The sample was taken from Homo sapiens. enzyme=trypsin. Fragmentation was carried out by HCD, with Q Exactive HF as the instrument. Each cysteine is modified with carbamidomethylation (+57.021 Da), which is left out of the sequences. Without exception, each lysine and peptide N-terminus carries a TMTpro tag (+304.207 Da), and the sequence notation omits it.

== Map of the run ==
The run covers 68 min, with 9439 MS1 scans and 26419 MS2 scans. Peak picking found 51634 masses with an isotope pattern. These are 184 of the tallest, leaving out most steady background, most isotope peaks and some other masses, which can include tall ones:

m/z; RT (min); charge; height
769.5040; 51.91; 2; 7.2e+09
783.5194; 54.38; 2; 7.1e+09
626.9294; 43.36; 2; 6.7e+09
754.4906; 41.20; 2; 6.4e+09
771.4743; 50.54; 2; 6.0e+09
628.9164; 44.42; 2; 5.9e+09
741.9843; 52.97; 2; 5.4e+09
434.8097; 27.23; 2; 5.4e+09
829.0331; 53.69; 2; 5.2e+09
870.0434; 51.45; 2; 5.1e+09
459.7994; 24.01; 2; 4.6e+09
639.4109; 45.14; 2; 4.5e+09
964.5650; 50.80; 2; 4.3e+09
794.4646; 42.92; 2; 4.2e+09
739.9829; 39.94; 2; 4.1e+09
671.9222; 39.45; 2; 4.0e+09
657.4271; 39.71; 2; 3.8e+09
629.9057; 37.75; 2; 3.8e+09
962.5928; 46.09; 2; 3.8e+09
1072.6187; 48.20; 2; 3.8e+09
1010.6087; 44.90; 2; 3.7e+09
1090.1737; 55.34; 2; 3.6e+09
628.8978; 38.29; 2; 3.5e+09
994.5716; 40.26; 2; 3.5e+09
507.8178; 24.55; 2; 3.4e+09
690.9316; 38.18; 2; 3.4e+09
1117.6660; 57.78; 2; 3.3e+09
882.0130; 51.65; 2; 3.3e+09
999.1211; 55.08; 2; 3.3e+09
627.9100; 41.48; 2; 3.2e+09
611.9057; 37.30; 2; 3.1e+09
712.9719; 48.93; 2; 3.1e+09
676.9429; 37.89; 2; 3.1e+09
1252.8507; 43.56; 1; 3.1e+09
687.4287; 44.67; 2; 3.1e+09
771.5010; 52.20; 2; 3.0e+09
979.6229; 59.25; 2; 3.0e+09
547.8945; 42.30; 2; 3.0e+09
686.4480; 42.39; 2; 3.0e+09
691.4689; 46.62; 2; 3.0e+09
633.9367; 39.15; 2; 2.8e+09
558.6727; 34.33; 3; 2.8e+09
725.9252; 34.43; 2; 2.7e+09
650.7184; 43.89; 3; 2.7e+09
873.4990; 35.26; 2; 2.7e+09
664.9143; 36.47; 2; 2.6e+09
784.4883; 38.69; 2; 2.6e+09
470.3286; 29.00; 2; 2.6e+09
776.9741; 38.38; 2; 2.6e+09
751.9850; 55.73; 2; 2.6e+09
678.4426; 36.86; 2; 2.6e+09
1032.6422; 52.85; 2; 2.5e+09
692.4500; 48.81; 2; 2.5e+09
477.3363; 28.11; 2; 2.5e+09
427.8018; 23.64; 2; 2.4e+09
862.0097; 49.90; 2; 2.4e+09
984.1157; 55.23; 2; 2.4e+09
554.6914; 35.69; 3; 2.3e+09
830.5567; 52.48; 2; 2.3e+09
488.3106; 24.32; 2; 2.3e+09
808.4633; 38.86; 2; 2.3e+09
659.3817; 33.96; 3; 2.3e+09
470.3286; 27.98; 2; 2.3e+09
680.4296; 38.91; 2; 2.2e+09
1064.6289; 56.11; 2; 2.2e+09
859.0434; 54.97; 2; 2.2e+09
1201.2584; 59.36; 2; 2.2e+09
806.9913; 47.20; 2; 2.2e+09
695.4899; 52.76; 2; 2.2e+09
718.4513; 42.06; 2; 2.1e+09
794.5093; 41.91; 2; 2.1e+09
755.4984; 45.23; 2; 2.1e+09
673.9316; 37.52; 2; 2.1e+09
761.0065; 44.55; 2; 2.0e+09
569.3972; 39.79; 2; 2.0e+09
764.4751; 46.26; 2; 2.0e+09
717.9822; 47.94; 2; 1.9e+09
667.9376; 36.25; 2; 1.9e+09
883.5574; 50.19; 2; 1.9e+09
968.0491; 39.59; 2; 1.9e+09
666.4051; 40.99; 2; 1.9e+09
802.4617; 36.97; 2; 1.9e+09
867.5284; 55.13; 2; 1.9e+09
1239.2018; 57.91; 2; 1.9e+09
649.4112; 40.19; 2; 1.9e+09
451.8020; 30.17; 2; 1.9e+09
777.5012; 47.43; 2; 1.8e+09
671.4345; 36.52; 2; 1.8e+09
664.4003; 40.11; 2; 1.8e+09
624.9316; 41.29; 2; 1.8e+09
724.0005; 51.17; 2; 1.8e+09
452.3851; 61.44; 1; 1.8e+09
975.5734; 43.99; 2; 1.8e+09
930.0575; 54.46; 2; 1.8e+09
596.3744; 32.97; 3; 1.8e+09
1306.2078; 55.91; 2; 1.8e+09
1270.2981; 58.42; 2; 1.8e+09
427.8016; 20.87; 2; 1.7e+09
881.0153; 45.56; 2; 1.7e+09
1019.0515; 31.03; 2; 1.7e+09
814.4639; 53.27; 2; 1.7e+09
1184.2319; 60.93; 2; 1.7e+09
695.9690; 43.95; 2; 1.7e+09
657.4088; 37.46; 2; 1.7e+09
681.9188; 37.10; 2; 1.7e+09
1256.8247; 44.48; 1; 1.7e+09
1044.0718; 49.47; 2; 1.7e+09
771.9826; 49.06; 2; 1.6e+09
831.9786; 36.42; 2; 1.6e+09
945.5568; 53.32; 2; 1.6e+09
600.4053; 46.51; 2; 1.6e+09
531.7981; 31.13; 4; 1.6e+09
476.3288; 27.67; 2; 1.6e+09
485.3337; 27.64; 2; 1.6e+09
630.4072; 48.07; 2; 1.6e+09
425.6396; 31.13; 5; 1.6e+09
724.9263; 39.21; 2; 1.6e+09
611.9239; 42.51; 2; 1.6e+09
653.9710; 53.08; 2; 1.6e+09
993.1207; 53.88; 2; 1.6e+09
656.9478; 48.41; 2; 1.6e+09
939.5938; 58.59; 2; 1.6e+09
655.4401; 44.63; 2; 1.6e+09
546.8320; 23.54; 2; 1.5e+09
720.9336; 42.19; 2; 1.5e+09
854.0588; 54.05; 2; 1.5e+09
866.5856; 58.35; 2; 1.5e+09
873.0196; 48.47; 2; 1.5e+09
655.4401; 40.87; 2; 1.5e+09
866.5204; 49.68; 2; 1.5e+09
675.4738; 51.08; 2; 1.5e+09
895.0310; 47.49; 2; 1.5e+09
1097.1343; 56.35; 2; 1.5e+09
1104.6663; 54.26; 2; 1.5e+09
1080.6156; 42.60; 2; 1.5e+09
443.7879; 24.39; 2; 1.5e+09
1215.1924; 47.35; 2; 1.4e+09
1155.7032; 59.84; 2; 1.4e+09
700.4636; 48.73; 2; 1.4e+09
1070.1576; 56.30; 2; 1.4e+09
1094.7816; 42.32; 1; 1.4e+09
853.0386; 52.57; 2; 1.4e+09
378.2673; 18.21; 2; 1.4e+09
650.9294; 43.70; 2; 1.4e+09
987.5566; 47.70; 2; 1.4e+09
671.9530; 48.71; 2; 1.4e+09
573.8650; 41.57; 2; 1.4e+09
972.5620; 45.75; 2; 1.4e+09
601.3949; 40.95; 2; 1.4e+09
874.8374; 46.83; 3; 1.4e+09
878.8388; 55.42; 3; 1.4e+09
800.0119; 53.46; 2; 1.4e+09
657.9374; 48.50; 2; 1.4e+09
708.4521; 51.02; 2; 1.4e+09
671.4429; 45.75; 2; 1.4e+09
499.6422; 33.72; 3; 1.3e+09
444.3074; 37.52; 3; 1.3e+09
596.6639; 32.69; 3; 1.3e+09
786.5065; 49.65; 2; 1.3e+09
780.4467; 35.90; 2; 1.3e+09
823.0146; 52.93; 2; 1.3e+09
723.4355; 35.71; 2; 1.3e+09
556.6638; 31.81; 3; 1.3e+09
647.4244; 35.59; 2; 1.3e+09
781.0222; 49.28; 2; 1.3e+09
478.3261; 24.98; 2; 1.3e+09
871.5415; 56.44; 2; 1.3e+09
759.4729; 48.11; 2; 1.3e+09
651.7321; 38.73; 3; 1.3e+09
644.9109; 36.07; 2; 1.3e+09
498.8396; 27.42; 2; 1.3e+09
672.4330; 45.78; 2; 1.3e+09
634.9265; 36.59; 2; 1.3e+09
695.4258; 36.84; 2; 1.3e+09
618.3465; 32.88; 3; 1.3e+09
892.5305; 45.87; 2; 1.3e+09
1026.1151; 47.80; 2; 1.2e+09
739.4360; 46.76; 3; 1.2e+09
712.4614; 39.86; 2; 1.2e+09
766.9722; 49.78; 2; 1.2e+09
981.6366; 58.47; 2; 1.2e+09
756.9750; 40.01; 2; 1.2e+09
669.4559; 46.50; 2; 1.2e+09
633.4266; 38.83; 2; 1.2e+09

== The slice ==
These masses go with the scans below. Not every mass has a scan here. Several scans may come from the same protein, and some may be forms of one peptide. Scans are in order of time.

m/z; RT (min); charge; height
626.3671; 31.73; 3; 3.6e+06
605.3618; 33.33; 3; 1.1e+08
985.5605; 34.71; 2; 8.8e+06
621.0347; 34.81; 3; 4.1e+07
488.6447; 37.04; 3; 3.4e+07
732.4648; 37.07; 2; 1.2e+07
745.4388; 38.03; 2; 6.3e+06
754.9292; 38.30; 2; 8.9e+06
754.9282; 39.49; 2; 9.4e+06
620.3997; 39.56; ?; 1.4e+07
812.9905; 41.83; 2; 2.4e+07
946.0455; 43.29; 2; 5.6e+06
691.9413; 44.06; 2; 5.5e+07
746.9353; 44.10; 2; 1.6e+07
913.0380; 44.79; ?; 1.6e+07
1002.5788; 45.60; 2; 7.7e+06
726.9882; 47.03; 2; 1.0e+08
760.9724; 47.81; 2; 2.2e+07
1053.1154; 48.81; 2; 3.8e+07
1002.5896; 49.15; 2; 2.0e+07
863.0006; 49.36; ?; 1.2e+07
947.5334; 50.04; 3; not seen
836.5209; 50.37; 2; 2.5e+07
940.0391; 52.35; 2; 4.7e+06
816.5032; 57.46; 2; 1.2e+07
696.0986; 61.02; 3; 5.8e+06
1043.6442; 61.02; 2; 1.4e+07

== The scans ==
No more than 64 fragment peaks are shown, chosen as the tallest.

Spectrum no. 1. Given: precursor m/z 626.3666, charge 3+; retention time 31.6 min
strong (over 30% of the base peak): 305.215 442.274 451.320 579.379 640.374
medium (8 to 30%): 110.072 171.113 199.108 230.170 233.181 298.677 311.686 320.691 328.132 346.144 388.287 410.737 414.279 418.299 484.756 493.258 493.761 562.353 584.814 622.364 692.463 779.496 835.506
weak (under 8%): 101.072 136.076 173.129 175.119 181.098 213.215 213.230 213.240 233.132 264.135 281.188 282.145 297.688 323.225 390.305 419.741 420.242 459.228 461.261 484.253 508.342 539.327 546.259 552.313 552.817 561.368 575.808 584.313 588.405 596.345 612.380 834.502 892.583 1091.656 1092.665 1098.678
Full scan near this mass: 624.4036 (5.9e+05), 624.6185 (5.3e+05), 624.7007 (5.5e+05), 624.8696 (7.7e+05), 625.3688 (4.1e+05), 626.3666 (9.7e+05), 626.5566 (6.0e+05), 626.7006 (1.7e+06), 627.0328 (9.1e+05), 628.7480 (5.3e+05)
Candidates, best first:
1. HPTPTM(ox)LSIQK | near certain, 99%
From: Transcription elongation regulator 1 (TCERG1, O14776)
Identified fragments: 442.274 [b_1] | 451.320 [y_1] | 579.379 [y_2] | 640.374 [b_3] | 305.215 [tag ion] | 110.072 [imm H] | 779.496 [y_4] | 562.353 [y_2-NH3] | 414.279 [a_1] | 622.364 [b_3-H2O] | 692.463 [y_3] | 320.691 [b_3++] | 346.144 [int PTM(ox)] | 493.761 [b_6++ M+1] | 410.737 [b_5-H2O++] | 493.258 [b_6++] | 311.686 [b_3-H2O++] | 328.132 [int PTM(ox)-H2O] | 199.108 [int PT] | 484.756 [b_6-H2O++ M+1] | 171.113 [int PT-CO] | 612.380 [a_3] | 484.253 [b_6-H2O++] | 584.313 [b_8-H2O++] | 101.072 [imm Q] | 181.098 [int PT-H2O] | 561.368 [y_2-H2O] | 419.741 [b_5++] | 892.583 [y_5] | 539.327 [b_2] | 546.259 [int PTM(ox)LS] | 459.228 [int PTM(ox)L]

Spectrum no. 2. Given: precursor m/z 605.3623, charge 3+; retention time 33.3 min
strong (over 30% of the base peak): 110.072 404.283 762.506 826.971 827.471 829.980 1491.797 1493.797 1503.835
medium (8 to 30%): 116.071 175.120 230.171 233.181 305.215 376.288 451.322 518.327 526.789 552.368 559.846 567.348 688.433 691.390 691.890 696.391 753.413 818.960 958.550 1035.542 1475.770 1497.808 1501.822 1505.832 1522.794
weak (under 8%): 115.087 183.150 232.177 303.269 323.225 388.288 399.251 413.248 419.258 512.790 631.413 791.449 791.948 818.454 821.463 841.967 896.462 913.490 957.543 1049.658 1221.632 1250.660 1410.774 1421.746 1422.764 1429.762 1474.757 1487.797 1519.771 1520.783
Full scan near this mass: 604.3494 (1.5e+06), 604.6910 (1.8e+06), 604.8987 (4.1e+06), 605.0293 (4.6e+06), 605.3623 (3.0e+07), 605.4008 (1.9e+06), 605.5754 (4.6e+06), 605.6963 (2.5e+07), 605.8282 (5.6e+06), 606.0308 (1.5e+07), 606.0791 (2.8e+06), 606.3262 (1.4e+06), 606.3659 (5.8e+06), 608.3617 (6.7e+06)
Candidates, best first:
1. VYEGE(me)RPLTK | very likely, 85%
2. something unlisted | long shot, 15%
From: Endoplasmic reticulum chaperone BiP (HSPA5, P11021)
Identified fragments: 404.283 [b_1] | 762.506 [y_4] | 552.368 [y_2] | 305.215 [tag ion] | 559.846 [y_7++] | 451.322 [y_1] | 696.391 [b_3] | 526.789 [b_6++] | 753.413 [b_4] | 567.348 [b_2] | 376.288 [a_1] | 1035.542 [b_6-NH3] | 896.462 [b_5]

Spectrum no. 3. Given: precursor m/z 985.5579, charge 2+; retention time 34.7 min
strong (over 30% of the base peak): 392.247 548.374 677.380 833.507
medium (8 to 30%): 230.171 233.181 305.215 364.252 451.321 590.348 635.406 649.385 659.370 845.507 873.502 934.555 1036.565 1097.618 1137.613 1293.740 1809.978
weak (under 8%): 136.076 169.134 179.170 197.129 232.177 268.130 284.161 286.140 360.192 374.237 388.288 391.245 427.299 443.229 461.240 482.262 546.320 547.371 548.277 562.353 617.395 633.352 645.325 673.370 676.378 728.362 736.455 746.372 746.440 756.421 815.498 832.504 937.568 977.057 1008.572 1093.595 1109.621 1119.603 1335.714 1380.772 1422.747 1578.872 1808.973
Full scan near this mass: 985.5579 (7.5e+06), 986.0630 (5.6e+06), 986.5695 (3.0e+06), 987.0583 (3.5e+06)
Candidates, best first:
1. SPTSPVYTPTSPK | near certain, 99%
From: DNA-directed RNA polymerase II subunit RPB1 (POLR2A, P24928)
Identified fragments: 548.374 [y_2] | 833.507 [y_5] | 392.247 [b_1] | 677.380 [b_4] | 635.406 [y_3] | 873.502 [b_6] | 1137.613 [b_8] | 934.555 [y_6] | 1036.565 [b_7] | 590.348 [b_3] | 305.215 [tag ion] | 451.321 [y_1] | 1293.740 [y_9] | 364.252 [a_1] | 659.370 [b_4-H2O] | 1097.618 [y_7] | 845.507 [a_6] | 649.385 [a_4] | 1578.872 [y_12] | 736.455 [y_4] | 1008.572 [a_7] | 268.130 [int PTS-H2O] | 1119.603 [b_8-H2O] | 815.498 [y_5-H2O] | 562.353 [a_3] | 482.262 [int PTSPV] | 617.395 [y_3-H2O] | 461.240 [int PVYT] | 197.129 [int PV] | 1422.747 [b_11] | 645.325 [int PTSPVY] | 286.140 [int PTS] | 136.076 [imm Y] | 360.192 [int PVY] | 1335.714 [b_10] | 1380.772 [y_10] | 1109.621 [a_8] | 169.134 [int PV-CO] | 284.161 [int SPV] | 756.421 [b_5-H2O]

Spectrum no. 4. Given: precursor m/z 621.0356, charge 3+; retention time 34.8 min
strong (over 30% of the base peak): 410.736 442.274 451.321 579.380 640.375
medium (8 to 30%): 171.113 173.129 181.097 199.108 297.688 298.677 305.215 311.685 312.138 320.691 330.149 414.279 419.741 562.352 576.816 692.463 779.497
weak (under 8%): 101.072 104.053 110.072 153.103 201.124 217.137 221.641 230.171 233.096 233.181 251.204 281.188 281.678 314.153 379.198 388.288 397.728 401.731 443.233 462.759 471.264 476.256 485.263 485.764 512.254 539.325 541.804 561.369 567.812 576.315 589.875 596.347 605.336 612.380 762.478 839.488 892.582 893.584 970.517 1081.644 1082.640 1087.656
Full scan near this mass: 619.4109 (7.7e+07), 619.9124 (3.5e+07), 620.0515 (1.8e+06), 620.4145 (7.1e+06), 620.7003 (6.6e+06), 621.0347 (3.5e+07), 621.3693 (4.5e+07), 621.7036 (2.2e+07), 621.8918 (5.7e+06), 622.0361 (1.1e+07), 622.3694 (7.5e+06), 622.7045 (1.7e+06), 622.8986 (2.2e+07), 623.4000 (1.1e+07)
Against scan 1, the neutral mass is about 15.99 Da lighter. Shared peaks include that scan's b_3, b_3++, b_5++, y_1, y_2, y_3, y_4 and y_5. Shifted by that mass, divided by the ion's charge: scan 1's b_6++ to 485.263.
Candidates, best first:
1. HPTPTMLSIQK | near certain, 99%
From: Transcription elongation regulator 1 (TCERG1, O14776)
Identified fragments: 442.274 [b_1] | 451.321 [y_1] | 579.380 [y_2] | 640.375 [b_3] | 410.736 [b_5-H2O++] | 181.097 [int PT-H2O] | 414.279 [a_1] | 320.691 [b_3++] | 779.497 [y_4] | 419.741 [b_5++] | 562.352 [y_2-NH3] | 199.108 [int PT] | 311.685 [b_3-H2O++] | 305.215 [tag ion] | 692.463 [y_3] | 171.113 [int PT-CO] | 312.138 [int PTM-H2O] | 173.129 [int LS-CO] | 330.149 [int PTM] | 104.053 [imm M] | 561.369 [y_2-H2O] | 485.764 [b_6++ M+1] | 485.263 [b_6++] | 281.678 [y_2-NH3++] | 476.256 [b_6-H2O++] | 576.315 [b_8-H2O++] | 612.380 [a_3] | 201.124 [int LS] | 892.582 [y_5] | 539.325 [b_2] | 541.804 [b_7++] | 443.233 [int PTML] | 110.072 [imm H] | 101.072 [imm Q] | 233.096 [int TM] | 221.641 [b_1++]

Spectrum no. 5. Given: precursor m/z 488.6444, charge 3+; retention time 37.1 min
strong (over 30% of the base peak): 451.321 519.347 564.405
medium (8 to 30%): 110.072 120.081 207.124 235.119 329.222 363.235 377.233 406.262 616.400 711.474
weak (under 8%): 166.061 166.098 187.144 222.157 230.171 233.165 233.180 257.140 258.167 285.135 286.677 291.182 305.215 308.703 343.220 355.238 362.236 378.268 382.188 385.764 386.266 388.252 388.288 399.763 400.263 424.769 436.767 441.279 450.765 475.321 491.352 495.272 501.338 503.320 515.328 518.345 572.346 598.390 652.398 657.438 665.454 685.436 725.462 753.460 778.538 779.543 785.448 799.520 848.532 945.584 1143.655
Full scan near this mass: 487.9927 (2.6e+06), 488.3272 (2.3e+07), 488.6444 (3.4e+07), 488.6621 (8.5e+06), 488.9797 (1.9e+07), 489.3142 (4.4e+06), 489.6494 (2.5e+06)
Candidates, best first:
1. TLPHFIK | very likely, 90%
From: DNA-directed RNA polymerase II subunit RPB1 (POLR2A, P24928)
Identified fragments: 519.347 [b_2] | 451.321 [y_1] | 564.405 [y_2] | 406.262 [b_1] | 110.072 [imm H] | 711.474 [y_3] | 377.233 [b_4++] | 235.119 [int PH] | 120.081 [imm F] | 616.400 [b_3] | 207.124 [int PH-CO] | 501.338 [b_2-H2O] | 491.352 [a_2] | 753.460 [b_4] | 305.215 [tag ion] | 848.532 [y_4] | 945.584 [y_5] | 450.765 [b_5++] | 725.462 [a_4] | 382.188 [int PHF] | 424.769 [y_4++] | 285.135 [int HF] | 378.268 [a_1] | 257.140 [int HF-CO] | 598.390 [b_3-H2O] | 495.272 [int LPHF]

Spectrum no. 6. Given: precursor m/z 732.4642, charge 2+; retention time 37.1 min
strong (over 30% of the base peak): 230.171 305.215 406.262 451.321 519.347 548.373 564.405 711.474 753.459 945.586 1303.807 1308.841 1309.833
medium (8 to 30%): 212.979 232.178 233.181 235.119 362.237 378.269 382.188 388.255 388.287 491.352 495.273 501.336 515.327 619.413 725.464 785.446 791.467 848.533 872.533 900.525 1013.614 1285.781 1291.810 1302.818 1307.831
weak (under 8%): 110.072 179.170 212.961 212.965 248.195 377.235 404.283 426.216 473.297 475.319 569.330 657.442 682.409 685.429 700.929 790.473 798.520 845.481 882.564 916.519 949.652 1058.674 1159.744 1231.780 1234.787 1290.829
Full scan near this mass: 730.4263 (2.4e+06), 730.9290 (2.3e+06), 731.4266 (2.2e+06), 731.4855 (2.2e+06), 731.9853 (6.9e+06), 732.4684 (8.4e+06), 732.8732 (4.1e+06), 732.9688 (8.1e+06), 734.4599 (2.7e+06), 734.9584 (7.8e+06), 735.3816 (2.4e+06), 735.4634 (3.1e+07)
The same neutral mass as scan 5, in a different charge state and at about the same time. Shared peaks include that scan's b_2, b_4, b_4++, y_1, y_2, y_3, y_4 and y_5.
Candidates, best first:
1. TLPHFIK | near certain, 99%
From: DNA-directed RNA polymerase II subunit RPB1 (POLR2A, P24928)
Identified fragments: 406.262 [b_1] | 451.321 [y_1] | 945.586 [y_5] | 519.347 [b_2] | 711.474 [y_3] | 564.405 [y_2] | 305.215 [tag ion] | 753.459 [b_4] | 235.119 [int PH] | 900.525 [b_5] | 848.533 [y_4] | 491.352 [a_2] | 501.336 [b_2-H2O] | 872.533 [a_5] | 1013.614 [b_6] | 725.464 [a_4] | 382.188 [int PHF] | 495.273 [int LPHF] | 378.269 [a_1] | 1058.674 [y_6] | 473.297 [y_5++] | 110.072 [imm H] | 377.235 [b_4++]

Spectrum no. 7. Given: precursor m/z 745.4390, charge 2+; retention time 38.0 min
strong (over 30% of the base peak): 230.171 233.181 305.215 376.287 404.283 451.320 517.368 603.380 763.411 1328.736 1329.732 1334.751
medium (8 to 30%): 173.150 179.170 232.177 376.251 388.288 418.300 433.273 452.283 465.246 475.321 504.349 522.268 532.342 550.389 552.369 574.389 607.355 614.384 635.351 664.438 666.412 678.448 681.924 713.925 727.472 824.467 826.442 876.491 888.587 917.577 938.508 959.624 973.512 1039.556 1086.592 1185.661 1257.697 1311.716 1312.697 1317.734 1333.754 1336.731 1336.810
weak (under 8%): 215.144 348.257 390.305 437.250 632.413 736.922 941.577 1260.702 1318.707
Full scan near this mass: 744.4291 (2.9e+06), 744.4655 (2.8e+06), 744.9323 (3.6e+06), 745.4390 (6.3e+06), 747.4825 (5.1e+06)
Candidates, best first:
1. VIFCNTK | near certain, 99%
From: Eukaryotic initiation factor 4A-III (EIF4A3, P38919)
Identified fragments: 451.320 [y_1] | 404.283 [b_1] | 305.215 [tag ion] | 376.287 [a_1] | 517.368 [b_2] | 1086.592 [y_6] | 552.369 [y_2] | 826.442 [y_4] | 666.412 [y_3] | 973.512 [y_5] | 1039.556 [b_6] | 664.438 [b_3] | 938.508 [b_5] | 824.467 [b_4] | 736.922 [parent-NH3++]

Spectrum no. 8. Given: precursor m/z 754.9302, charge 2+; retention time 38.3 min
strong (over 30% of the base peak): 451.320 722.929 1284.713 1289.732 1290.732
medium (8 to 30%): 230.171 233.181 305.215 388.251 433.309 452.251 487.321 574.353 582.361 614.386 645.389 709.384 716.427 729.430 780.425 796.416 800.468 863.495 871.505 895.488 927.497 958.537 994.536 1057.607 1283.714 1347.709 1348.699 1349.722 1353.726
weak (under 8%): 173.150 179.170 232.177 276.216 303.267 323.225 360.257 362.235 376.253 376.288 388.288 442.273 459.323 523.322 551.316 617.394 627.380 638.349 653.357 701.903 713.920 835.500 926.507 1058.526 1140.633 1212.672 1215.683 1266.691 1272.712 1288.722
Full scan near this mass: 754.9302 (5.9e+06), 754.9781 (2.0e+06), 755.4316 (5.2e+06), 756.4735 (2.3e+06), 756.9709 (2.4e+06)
Candidates, best first:
1. M(ox)VSAAFMK | near certain, 99%
From: DNA replication licensing factor MCM3 (MCM3, P25205)
Identified fragments: 722.929 [parent-CH4SO++] | 451.320 [y_1] | 305.215 [tag ion] | 716.427 [b_5-CH4SO] | 433.309 [y_1-H2O] | 582.361 [y_2] | 729.430 [y_3] | 863.495 [b_6-CH4SO] | 800.468 [y_4] | 958.537 [y_6] | 452.251 [b_1] | 645.389 [b_4-CH4SO] | 871.505 [y_5] | 994.536 [b_7-CH4SO] | 487.321 [b_2-CH4SO] | 574.353 [b_3-CH4SO] | 1057.607 [y_7] | 780.425 [b_5] | 927.497 [b_6] | 709.384 [b_4] | 551.316 [b_2] | 638.349 [b_3] | 523.322 [a_2] | 1058.526 [b_7]

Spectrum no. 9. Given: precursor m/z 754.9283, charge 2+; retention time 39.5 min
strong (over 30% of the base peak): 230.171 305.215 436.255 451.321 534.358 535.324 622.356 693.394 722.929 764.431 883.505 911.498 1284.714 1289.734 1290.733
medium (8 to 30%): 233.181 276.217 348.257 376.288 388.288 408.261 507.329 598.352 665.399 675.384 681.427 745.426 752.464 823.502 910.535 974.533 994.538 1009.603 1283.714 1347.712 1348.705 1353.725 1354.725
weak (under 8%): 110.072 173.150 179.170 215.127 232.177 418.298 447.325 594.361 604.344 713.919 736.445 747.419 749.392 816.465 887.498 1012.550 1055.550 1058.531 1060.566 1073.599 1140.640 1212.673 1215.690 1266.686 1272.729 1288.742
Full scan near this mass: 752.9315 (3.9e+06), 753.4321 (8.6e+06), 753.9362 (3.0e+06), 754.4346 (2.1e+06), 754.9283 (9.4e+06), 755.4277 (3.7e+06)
Candidates, best first:
1. MVSAAFM(ox)K | near certain, 99%
From: DNA replication licensing factor MCM3 (MCM3, P25205)
Identified fragments: 722.929 [parent-CH4SO++] | 436.255 [b_1] | 764.431 [b_5] | 451.321 [y_1] | 535.324 [b_2] | 693.394 [b_4] | 305.215 [tag ion] | 911.498 [b_6] | 534.358 [y_2-CH4SO] | 883.505 [a_6] | 622.356 [b_3] | 681.427 [y_3-CH4SO] | 910.535 [y_6-CH4SO] | 408.261 [a_1] | 752.464 [y_4-CH4SO] | 1009.603 [y_7-CH4SO] | 823.502 [y_5-CH4SO] | 994.538 [b_7-CH4SO] | 507.329 [a_2] | 598.352 [y_2] | 675.384 [b_4-H2O] | 974.533 [y_6] | 745.426 [y_3] | 665.399 [a_4] | 816.465 [y_4] | 594.361 [a_3] | 887.498 [y_5] | 1073.599 [y_7] | 1058.531 [b_7] | 604.344 [b_3-H2O]

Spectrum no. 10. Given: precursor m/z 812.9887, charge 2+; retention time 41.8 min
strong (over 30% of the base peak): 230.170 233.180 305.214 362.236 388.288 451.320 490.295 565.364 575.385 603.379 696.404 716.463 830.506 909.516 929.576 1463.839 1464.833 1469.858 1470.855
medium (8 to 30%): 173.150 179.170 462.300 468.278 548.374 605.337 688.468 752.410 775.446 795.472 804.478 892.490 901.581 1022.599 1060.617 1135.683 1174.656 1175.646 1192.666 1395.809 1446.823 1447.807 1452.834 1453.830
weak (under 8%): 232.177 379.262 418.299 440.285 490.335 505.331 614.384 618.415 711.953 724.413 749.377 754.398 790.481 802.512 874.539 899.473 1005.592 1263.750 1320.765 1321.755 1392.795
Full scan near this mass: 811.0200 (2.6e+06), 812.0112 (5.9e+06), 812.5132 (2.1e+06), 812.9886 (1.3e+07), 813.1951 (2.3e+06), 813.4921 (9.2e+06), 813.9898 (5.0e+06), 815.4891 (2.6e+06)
Candidates, best first:
1. GQLINVMNK | near certain, 99%
From: Intersectin-2 (ITSN2, Q9NZM3)
Identified fragments: 603.379 [b_3] | 830.506 [b_5] | 490.295 [b_2] | 451.320 [y_1] | 716.463 [b_4] | 696.404 [y_3] | 929.576 [b_6] | 305.214 [tag ion] | 565.364 [y_2] | 909.516 [y_5] | 362.236 [b_1] | 575.385 [a_3] | 1060.617 [b_7] | 1022.599 [y_6] | 795.472 [y_4] | 688.468 [a_4] | 462.300 [a_2] | 1174.656 [b_8] | 1135.683 [y_7] | 804.478 [parent-NH3++] | 901.581 [a_6] | 892.490 [y_5-NH3] | 802.512 [a_5] | 440.285 [int LINV] | 1263.750 [y_8]

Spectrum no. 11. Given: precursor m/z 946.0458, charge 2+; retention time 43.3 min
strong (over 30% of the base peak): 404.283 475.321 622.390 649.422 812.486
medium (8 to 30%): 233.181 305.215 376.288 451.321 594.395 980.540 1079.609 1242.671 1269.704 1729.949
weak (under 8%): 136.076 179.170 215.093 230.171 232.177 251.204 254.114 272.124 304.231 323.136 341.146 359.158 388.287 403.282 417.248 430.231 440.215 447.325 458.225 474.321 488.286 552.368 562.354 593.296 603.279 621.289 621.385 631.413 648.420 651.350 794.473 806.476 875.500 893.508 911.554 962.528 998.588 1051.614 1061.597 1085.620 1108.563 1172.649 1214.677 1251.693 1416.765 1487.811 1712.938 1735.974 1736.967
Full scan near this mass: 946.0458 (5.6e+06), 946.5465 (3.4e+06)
Candidates, best first:
1. VAFPSSSVYPTK | near certain, 99%
From: DNA replication licensing factor MCM3 (MCM3, P25205)
Identified fragments: 649.422 [y_3] | 475.321 [b_2] | 622.390 [b_3] | 404.283 [b_1] | 812.486 [y_4] | 451.321 [y_1] | 376.288 [a_1] | 1269.704 [y_9] | 594.395 [a_3] | 305.215 [tag ion] | 1242.671 [b_9] | 1079.609 [b_8] | 980.540 [b_7] | 1061.597 [b_8-H2O] | 962.528 [b_7-H2O] | 552.368 [y_2] | 998.588 [y_6] | 911.554 [y_5] | 893.508 [b_6] | 806.476 [b_5] | 1085.620 [y_7] | 1487.811 [y_11] | 1051.614 [a_8] | 458.225 [int PSSSV] | 447.325 [a_2] | 631.413 [y_3-H2O] | 1214.677 [a_9] | 1416.765 [y_10] | 254.114 [int PSS-H2O] | 1172.649 [y_8] | 621.289 [int PSSSVY] | 1251.693 [y_9-H2O] | 272.124 [int PSS] | 136.076 [imm Y] | 794.473 [y_4-H2O] | 359.158 [int PSSS] | 875.500 [b_6-H2O]

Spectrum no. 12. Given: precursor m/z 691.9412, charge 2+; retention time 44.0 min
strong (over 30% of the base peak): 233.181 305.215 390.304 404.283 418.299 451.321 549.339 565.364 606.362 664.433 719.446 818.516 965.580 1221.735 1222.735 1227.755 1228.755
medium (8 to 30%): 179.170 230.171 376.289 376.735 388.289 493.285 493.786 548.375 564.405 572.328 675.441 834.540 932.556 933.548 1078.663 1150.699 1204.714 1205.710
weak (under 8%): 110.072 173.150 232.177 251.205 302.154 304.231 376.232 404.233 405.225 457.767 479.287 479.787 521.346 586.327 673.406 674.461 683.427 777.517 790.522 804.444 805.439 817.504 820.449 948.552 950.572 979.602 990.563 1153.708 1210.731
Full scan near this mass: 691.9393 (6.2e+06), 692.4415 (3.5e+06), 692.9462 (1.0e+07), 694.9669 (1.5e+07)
Candidates, best first:
1. LMGIVNK | near certain, 99%
From: DNA-directed RNA polymerase I subunit RPA43 (POLR1F, Q3B726)
Identified fragments: 418.299 [b_1] | 305.215 [tag ion] | 451.321 [y_1] | 719.446 [b_4] | 565.364 [y_2] | 606.362 [b_3] | 664.433 [y_3] | 390.304 [a_1] | 818.516 [b_5] | 549.339 [b_2] | 965.580 [y_6] | 834.540 [y_5] | 932.556 [b_6] | 777.517 [y_4] | 521.346 [a_2] | 790.522 [a_5] | 683.427 [parent-NH3++] | 302.154 [int MGI] | 817.504 [y_5-NH3] | 948.552 [y_6-NH3]

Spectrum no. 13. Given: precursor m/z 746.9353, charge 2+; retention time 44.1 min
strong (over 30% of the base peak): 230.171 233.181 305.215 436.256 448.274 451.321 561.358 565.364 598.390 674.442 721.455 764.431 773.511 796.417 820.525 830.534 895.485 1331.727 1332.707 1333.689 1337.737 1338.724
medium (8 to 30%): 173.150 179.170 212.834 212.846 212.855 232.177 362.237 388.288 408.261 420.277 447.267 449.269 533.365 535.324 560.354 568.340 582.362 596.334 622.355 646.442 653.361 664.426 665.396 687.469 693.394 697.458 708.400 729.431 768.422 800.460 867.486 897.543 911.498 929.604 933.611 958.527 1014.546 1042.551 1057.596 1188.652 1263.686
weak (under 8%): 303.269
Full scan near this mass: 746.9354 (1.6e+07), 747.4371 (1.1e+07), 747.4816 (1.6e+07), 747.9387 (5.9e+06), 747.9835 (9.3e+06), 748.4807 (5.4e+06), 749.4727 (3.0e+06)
Relative to scan 9, this peptide measures about 15.99 Da lighter. The peaks in common include scan 9's b_1, b_2, b_3, b_4, b_5, b_6 and y_1. Moved by the same mass: scan 9's b_7 to 1042.551, y_2 to 582.362, y_3 to 729.431, y_4 to 800.460, y_7 to 1057.596.
Candidates, best first:
1. MVSAAFMK | very likely, 90%
From: DNA replication licensing factor MCM3 (MCM3, P25205)
Identified fragments: 451.321 [y_1] | 305.215 [tag ion] | 436.256 [b_1] | 764.431 [b_5] | 582.362 [y_2] | 693.394 [b_4] | 535.324 [b_2] | 1042.551 [b_7] | 911.498 [b_6] | 622.355 [b_3] | 729.431 [y_3] | 408.261 [a_1] | 800.460 [y_4] | 1057.596 [y_7] | 1014.546 [a_7] | 665.396 [a_4]

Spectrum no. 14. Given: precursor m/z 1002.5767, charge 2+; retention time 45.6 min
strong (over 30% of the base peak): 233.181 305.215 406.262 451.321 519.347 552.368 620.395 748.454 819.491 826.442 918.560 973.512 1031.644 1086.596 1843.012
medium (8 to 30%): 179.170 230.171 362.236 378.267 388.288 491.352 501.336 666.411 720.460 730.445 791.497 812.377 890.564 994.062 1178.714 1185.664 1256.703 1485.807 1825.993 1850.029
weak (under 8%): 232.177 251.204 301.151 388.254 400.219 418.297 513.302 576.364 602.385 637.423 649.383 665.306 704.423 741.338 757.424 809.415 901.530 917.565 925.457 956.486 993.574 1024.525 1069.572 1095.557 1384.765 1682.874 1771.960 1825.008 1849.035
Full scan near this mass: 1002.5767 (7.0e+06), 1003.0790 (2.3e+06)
Relative to scan 7, this peptide measures about 514.28 Da heavier. Recurring here: scan 7's y_1, y_2, y_3, y_4, y_5 and y_6. Shifted by that mass: scan 7's b_1 to 918.560 (b_6 here), b_2 to 1031.644 (b_7 here), b_3 to 1178.714 (b_8 here).
Candidates, best first:
1. TITQAVIFCNTK | near certain, 99%
From: Eukaryotic initiation factor 4A-III (EIF4A3, P38919)
Identified fragments: 918.560 [b_6] | 819.491 [b_5] | 406.262 [b_1] | 973.512 [y_5] | 748.454 [b_4] | 451.321 [y_1] | 1031.644 [b_7] | 519.347 [b_2] | 1086.596 [y_6] | 826.442 [y_4] | 305.215 [tag ion] | 620.395 [b_3] | 552.368 [y_2] | 666.411 [y_3] | 1185.664 [y_7] | 1256.703 [y_8] | 1178.714 [b_8] | 730.445 [b_4-H2O] | 491.352 [a_2] | 720.460 [a_4] | 890.564 [a_6] | 1485.807 [y_10] | 501.336 [b_2-H2O] | 994.062 [parent-NH3++] | 378.267 [a_1] | 791.497 [a_5] | 602.385 [b_3-H2O] | 1384.765 [y_9] | 956.486 [y_5-NH3] | 809.415 [y_4-NH3] | 400.219 [int TQAV] | 993.574 [parent-H2O++] | 1069.572 [y_6-NH3] | 649.383 [y_3-NH3] | 301.151 [int TQA] | 901.530 [b_6-NH3]

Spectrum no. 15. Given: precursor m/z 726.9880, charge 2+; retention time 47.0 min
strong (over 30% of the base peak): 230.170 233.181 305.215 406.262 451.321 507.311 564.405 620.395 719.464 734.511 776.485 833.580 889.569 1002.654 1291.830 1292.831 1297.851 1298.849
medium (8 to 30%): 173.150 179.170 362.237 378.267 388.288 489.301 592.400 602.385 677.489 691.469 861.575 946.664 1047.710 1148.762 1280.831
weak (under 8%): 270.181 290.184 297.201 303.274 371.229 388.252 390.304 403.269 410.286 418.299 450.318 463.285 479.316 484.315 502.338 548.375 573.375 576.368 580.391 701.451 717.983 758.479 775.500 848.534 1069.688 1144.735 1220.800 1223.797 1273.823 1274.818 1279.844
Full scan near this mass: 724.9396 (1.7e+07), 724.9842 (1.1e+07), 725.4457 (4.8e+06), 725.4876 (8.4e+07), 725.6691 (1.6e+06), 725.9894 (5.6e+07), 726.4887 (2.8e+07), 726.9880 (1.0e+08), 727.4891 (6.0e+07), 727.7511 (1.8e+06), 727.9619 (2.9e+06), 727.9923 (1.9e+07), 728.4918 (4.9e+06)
Candidates, best first:
1. TTLVGIIK | near certain, 99%
From: WASH complex subunit 5 (WASHC5, Q12768)
Identified fragments: 451.321 [y_1] | 719.464 [b_4] | 620.395 [b_3] | 734.511 [y_4] | 776.485 [b_5] | 564.405 [y_2] | 889.569 [b_6] | 406.262 [b_1] | 507.311 [b_2] | 1002.654 [b_7] | 305.215 [tag ion] | 833.580 [y_5] | 592.400 [a_3] | 677.489 [y_3] | 861.575 [a_6] | 1047.710 [y_7] | 602.385 [b_3-H2O] | 691.469 [a_4] | 946.664 [y_6] | 378.267 [a_1] | 489.301 [b_2-H2O] | 717.983 [parent-H2O++] | 479.316 [a_2] | 701.451 [b_4-H2O] | 758.479 [b_5-H2O] | 371.229 [int TLVG] | 270.181 [int LVG]

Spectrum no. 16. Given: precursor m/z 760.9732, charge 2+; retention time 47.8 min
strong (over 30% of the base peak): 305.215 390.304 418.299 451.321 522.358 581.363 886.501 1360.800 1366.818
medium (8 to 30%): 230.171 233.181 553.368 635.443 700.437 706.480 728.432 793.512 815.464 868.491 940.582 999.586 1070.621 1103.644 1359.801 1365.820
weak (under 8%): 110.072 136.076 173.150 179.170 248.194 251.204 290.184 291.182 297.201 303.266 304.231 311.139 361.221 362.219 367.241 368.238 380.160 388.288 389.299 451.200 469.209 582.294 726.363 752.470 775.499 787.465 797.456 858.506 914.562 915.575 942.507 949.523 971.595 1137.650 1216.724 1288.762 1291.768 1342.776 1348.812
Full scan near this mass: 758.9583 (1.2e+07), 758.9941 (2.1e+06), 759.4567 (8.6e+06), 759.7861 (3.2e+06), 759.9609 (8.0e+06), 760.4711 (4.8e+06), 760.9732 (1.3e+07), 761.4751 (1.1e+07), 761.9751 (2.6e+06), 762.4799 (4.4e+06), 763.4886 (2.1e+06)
Candidates, best first:
1. IYFSAIAK | near certain, 99%
From: WASH complex subunit 5 (WASHC5, Q12768)
Identified fragments: 418.299 [b_1] | 522.358 [y_2] | 451.321 [y_1] | 390.304 [a_1] | 305.215 [tag ion] | 886.501 [b_5] | 581.363 [b_2] | 999.586 [b_6] | 728.432 [b_3] | 815.464 [b_4] | 793.512 [y_5] | 1103.644 [y_7] | 635.443 [y_3] | 940.582 [y_6] | 706.480 [y_4] | 1070.621 [b_7] | 868.491 [b_5-H2O] | 700.437 [a_3] | 553.368 [a_2] | 858.506 [a_5] | 797.456 [b_4-H2O] | 971.595 [a_6] | 136.076 [imm Y] | 787.465 [a_4] | 311.139 [int YF] | 469.209 [int YFSA] | 775.499 [y_5-H2O]

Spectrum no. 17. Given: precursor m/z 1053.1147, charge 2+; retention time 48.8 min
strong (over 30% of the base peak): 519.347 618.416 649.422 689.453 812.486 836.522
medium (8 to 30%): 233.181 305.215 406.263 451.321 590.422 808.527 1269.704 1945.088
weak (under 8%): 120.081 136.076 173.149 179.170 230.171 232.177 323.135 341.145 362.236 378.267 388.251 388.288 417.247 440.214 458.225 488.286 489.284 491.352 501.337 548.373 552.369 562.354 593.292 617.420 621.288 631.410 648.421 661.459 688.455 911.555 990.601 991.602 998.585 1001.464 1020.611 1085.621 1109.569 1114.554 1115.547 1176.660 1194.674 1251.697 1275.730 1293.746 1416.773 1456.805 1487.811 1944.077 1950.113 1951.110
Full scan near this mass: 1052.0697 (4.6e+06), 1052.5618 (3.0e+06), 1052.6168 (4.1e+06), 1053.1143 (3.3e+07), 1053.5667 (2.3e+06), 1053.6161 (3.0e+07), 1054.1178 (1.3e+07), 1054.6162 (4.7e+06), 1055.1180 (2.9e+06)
Relative to scan 11, the neutral mass is about 214.14 Da heavier. Shared peaks include scan 11's y_3, y_4, y_5, y_6, y_7, y_9, y_10 and y_11. Moved by the same mass: that scan's b_1 to 618.416 (b_3 here), b_2 to 689.453 (b_4 here), b_3 to 836.522 (b_5 here), b_5 to 1020.611 (b_7 here), b_7 to 1194.674 (b_9 here).
Candidates, best first:
1. TLVAFPSSSVYPTK | near certain, 99%
From: DNA replication licensing factor MCM3 (MCM3, P25205)
Identified fragments: 649.422 [y_3] | 689.453 [b_4] | 836.522 [b_5] | 618.416 [b_3] | 519.347 [b_2] | 812.486 [y_4] | 1269.704 [y_9] | 406.263 [b_1] | 451.321 [y_1] | 808.527 [a_5] | 305.215 [tag ion] | 590.422 [a_3] | 491.352 [a_2] | 1456.805 [b_11] | 1416.773 [y_10] | 501.337 [b_2-H2O] | 1293.746 [b_10] | 998.585 [y_6] | 552.369 [y_2] | 1194.674 [b_9] | 1275.730 [b_10-H2O] | 1487.811 [y_11] | 911.555 [y_5] | 1085.621 [y_7] | 1176.660 [b_9-H2O] | 631.410 [y_3-H2O] | 661.459 [a_4] | 378.267 [a_1] | 1020.611 [b_7] | 136.076 [imm Y] | 621.288 [int PSSSVY] | 1251.697 [y_9-H2O] | 458.225 [int PSSSV] | 120.081 [imm F]

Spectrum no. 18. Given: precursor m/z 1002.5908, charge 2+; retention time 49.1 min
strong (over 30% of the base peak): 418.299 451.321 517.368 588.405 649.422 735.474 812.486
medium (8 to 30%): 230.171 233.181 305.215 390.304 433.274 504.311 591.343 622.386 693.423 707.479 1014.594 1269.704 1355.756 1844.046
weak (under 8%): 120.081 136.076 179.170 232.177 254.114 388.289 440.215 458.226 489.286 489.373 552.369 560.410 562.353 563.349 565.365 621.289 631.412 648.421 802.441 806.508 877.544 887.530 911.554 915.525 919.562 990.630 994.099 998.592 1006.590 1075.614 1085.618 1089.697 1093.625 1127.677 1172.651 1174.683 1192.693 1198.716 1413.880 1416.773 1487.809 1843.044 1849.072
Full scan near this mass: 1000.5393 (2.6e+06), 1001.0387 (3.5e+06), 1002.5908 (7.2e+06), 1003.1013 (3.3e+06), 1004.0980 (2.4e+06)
Against scan 17, this peptide measures about 101.05 Da lighter. Shared peaks include that scan's y_3, y_4, y_5, y_6, y_7, y_9, y_10 and y_11. Shifted by that mass: that scan's b_2 to 418.299 (b_1 here), b_3 to 517.368 (b_2 here), b_4 to 588.405 (b_3 here), b_5 to 735.474 (b_4 here), b_7 to 919.562 (b_6 here).
Candidates, best first:
1. LVAFPSSSVYPTK | near certain, 99%
From: DNA replication licensing factor MCM3 (MCM3, P25205)
Identified fragments: 649.422 [y_3] | 588.405 [b_3] | 418.299 [b_1] | 735.474 [b_4] | 517.368 [b_2] | 812.486 [y_4] | 451.321 [y_1] | 305.215 [tag ion] | 1269.704 [y_9] | 390.304 [a_1] | 707.479 [a_4] | 1355.756 [b_10] | 998.592 [y_6] | 1192.693 [b_9] | 489.373 [a_2] | 1093.625 [b_8] | 552.369 [y_2] | 1416.773 [y_10] | 1174.683 [b_9-H2O] | 1006.590 [b_7] | 1075.614 [b_8-H2O] | 1085.618 [y_7] | 631.412 [y_3-H2O] | 560.410 [a_3] | 911.554 [y_5] | 621.289 [int PSSSVY] | 919.562 [b_6] | 1487.809 [y_11] | 136.076 [imm Y] | 458.226 [int PSSSV] | 120.081 [imm F] | 1172.651 [y_8]

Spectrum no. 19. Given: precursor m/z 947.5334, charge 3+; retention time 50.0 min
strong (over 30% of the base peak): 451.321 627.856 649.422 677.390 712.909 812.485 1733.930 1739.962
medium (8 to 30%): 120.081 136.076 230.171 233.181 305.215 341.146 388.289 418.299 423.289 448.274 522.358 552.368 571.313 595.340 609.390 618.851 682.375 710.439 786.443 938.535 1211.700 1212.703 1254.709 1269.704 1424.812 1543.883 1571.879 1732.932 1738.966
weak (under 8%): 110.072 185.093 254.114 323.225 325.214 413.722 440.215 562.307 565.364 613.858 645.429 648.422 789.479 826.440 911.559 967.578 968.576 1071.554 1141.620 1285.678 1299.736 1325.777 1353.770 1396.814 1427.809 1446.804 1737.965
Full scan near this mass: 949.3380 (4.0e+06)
Relative to scan 17, the neutral mass is about 735.36 Da heavier. The peaks in common include scan 17's y_1, y_2, y_3, y_4, y_5 and y_9. Moved by the same mass: that scan's b_1 to 1141.620 (b_7 here), b_2 to 1254.709 (b_8 here), b_3 to 1353.770 (b_9 here), b_4 to 1424.812 (b_10 here), b_5 to 1571.879 (b_11 here).
Candidates, best first:
1. RYSDLTTLVAFPSSSVYPTK | near certain, 99%
From: DNA replication licensing factor MCM3 (MCM3, P25205)
Identified fragments: 649.422 [y_3] | 712.909 [b_10++] | 451.321 [y_1] | 677.390 [b_9++] | 627.856 [b_8++] | 812.485 [y_4] | 305.215 [tag ion] | 571.313 [b_7++] | 120.081 [imm F] | 1269.704 [y_9] | 1571.879 [b_11] | 786.443 [b_11++] | 1424.812 [b_10] | 552.368 [y_2] | 1543.883 [a_11] | 618.851 [b_8-H2O++] | 136.076 [imm Y] | 1254.709 [b_8] | 826.440 [b_4] | 562.307 [b_7-H2O++] | 1353.770 [b_9] | 911.559 [y_5] | 325.214 [y_3++] | 1396.814 [a_10] | 1325.777 [a_9] | 413.722 [b_4++] | 1141.620 [b_7] | 185.093 [int PS] | 1737.965 [b_13-H2O]

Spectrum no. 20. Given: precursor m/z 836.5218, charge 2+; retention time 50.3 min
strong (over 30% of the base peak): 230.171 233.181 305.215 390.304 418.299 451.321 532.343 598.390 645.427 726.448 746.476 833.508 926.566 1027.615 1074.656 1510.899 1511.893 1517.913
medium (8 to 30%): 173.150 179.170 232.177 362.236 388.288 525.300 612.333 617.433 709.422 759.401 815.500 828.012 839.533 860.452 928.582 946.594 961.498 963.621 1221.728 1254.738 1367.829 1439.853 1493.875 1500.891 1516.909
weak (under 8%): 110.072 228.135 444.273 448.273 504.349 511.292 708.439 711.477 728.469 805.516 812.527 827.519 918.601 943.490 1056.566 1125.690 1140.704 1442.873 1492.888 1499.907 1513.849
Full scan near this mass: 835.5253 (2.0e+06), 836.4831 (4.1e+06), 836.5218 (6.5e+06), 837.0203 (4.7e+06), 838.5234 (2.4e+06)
Candidates, best first:
1. LNITSLQFK | near certain, 99%
From: DNA-directed RNA polymerase I subunit RPA43 (POLR1F, Q3B726)
Identified fragments: 451.321 [y_1] | 598.390 [y_2] | 532.343 [b_2] | 418.299 [b_1] | 305.215 [tag ion] | 645.427 [b_3] | 726.448 [y_3] | 1074.656 [b_7] | 1027.615 [y_6] | 746.476 [b_4] | 833.508 [b_5] | 390.304 [a_1] | 926.566 [y_5] | 946.594 [b_6] | 617.433 [a_3] | 928.582 [b_6-H2O] | 839.533 [y_4] | 1254.738 [y_8] | 815.500 [b_5-H2O] | 709.422 [y_3-NH3] | 1221.728 [b_8] | 828.012 [parent-NH3++] | 708.439 [y_3-H2O] | 918.601 [a_6] | 1140.704 [y_7] | 228.135 [int NI] | 728.469 [b_4-H2O] | 504.349 [a_2] | 805.516 [a_5] | 827.519 [parent-H2O++]

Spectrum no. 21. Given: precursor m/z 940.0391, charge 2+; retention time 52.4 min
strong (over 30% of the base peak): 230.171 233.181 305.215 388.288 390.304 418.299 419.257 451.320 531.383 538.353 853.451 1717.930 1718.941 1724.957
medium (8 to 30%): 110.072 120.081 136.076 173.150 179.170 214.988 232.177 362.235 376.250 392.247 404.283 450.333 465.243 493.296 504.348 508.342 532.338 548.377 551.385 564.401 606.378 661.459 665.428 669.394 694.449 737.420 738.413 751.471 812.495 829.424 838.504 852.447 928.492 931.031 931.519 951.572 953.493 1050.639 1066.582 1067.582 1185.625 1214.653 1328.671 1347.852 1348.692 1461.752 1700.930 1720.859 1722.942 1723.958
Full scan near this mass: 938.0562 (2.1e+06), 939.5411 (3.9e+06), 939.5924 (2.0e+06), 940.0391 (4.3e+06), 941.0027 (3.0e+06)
Candidates, best first:
1. LLYGSLVCMSK | near certain, 99%
From: NFX1-type zinc finger-containing protein 1 (ZNFX1, Q9P2E3)
Identified fragments: 305.215 [tag ion] | 418.299 [b_1] | 451.320 [y_1] | 531.383 [b_2] | 538.353 [y_2] | 390.304 [a_1] | 829.424 [y_4] | 838.504 [b_5] | 931.519 [parent-NH3++] | 694.449 [b_3] | 928.492 [y_5] | 669.394 [y_3] | 1185.625 [y_8] | 1348.692 [y_9] | 751.471 [b_4] | 931.031 [parent-H2O++] | 136.076 [imm Y]

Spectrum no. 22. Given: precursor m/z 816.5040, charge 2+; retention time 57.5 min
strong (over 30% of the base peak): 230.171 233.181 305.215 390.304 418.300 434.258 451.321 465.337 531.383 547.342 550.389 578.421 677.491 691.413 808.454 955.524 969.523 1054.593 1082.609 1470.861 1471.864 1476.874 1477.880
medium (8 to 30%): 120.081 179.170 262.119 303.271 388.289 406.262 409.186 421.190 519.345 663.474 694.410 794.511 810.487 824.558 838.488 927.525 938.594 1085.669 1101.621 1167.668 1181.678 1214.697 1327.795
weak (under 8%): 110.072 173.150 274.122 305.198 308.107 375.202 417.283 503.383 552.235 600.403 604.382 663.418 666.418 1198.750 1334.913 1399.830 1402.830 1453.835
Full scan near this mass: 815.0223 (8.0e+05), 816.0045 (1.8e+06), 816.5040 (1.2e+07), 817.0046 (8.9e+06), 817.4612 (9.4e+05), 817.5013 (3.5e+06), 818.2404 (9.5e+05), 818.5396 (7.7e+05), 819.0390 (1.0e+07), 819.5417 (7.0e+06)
Candidates, best first:
1. LLCFMIVK | very likely, 90%
From: WASH complex subunit 5 (WASHC5, Q12768)
Identified fragments: 418.300 [b_1] | 451.321 [y_1] | 969.523 [b_5] | 305.215 [tag ion] | 550.389 [y_2] | 691.413 [b_3] | 531.383 [b_2] | 390.304 [a_1] | 1082.609 [b_6] | 838.488 [b_4] | 1181.678 [b_7] | 663.474 [y_3] | 1101.621 [y_6] | 794.511 [y_4] | 120.081 [imm F] | 810.487 [a_4] | 1214.697 [y_7] | 421.190 [int LCF] | 663.418 [a_3] | 552.235 [int LCFM] | 503.383 [a_2]

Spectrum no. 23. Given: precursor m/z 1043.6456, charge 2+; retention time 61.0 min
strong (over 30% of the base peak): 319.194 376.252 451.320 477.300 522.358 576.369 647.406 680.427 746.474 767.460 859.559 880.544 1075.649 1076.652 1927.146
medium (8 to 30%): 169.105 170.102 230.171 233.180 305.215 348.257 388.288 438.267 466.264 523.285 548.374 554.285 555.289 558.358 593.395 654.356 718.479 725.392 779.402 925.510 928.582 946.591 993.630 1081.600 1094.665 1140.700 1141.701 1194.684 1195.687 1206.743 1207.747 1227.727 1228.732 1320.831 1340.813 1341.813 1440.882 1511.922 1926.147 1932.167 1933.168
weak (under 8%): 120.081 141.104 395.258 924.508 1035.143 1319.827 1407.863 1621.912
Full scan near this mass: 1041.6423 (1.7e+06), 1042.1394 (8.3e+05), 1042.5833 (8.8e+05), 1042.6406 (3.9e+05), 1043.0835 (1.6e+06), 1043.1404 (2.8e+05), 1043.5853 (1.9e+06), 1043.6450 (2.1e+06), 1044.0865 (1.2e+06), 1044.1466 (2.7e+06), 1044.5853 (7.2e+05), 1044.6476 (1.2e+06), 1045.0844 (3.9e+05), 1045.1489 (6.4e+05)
Candidates, best first:
1. ATVAVLSFILSSAAK | near certain, 99%
From: COMM domain-containing protein 4 (COMMD4, Q9H0A8)
Identified fragments: 647.406 [b_4] | 746.474 [b_5] | 451.320 [y_1] | 376.252 [b_1] | 576.369 [b_3] | 859.559 [b_6] | 477.300 [b_2] | 522.358 [y_2] | 767.460 [y_5] | 880.544 [y_6] | 1076.652 [b_8-H2O M+1] | 680.427 [y_4] | 1075.649 [b_8-H2O] | 593.395 [y_3] | 305.215 [tag ion] | 1228.732 [y_9 M+1] | 946.591 [b_7] | 1227.727 [y_9] | 1206.743 [b_9] | 928.582 [b_7-H2O] | 1141.701 [y_8 M+1] | 993.630 [y_7] | 548.374 [a_3] | 348.257 [a_1] | 558.358 [b_3-H2O] | 1140.700 [y_8] | 1340.813 [y_10] | 718.479 [a_5] | 1319.827 [b_10] | 120.081 [imm F]

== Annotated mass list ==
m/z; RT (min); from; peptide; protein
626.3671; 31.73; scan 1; HPTPTM(ox)LSIQK; TCERG1
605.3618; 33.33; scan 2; VYEGE(me)RPLTK; HSPA5
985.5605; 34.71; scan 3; SPTSPVYTPTSPK; POLR2A
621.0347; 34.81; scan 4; HPTPTMLSIQK; TCERG1
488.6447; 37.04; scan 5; TLPHFIK; POLR2A
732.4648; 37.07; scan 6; TLPHFIK; POLR2A
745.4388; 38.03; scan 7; VIFCNTK; EIF4A3
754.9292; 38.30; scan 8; M(ox)VSAAFMK; MCM3
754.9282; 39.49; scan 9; MVSAAFM(ox)K; MCM3
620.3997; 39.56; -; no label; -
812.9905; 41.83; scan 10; GQLINVMNK; ITSN2
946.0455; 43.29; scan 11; VAFPSSSVYPTK; MCM3
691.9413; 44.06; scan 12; LMGIVNK; POLR1F
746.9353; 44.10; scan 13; MVSAAFMK; MCM3
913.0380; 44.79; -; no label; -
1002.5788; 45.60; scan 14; TITQAVIFCNTK; EIF4A3
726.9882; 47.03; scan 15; TTLVGIIK; WASHC5
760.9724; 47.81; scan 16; IYFSAIAK; WASHC5
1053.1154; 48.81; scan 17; TLVAFPSSSVYPTK; MCM3
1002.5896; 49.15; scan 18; LVAFPSSSVYPTK; MCM3
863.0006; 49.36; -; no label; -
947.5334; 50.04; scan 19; RYSDLTTLVAFPSSSVYPTK; MCM3
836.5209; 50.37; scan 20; LNITSLQFK; POLR1F
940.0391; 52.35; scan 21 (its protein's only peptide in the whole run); LLYGSLVCMSK; ZNFX1 (rests on one peptide)
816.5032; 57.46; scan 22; LLCFMIVK; WASHC5
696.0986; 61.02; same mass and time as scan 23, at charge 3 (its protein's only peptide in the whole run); ATVAVLSFILSSAAK; COMMD4 (rests on one peptide)
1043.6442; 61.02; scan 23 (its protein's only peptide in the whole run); ATVAVLSFILSSAAK; COMMD4 (rests on one peptide)

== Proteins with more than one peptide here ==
- Scans 3, 5 and 6: 2 peptides of DNA-directed RNA polymerase II subunit RPB1 (POLR2A, P24928). These scans cover residues 806-812 and 1896-1908 of its 1970 residues.
- Scans 7 and 14: 2 peptides of Eukaryotic initiation factor 4A-III (EIF4A3, P38919). These scans cover residues 276-287 of its 411 residues.
- Scans 8, 9, 11, 13, 17, 18 and 19: 5 peptides of DNA replication licensing factor MCM3 (MCM3, P25205). These scans cover residues 158-177 and 562-569 of its 808 residues.
- Scans 12 and 20: 2 peptides of DNA-directed RNA polymerase I subunit RPA43 (POLR1F, Q3B726). These scans cover residues 131-137 and 198-206 of its 338 residues.
- Scans 15, 16 and 22: 3 peptides of WASH complex subunit 5 (WASHC5, Q12768). These scans cover residues 692-699, 879-886 and 929-936 of its 1159 residues.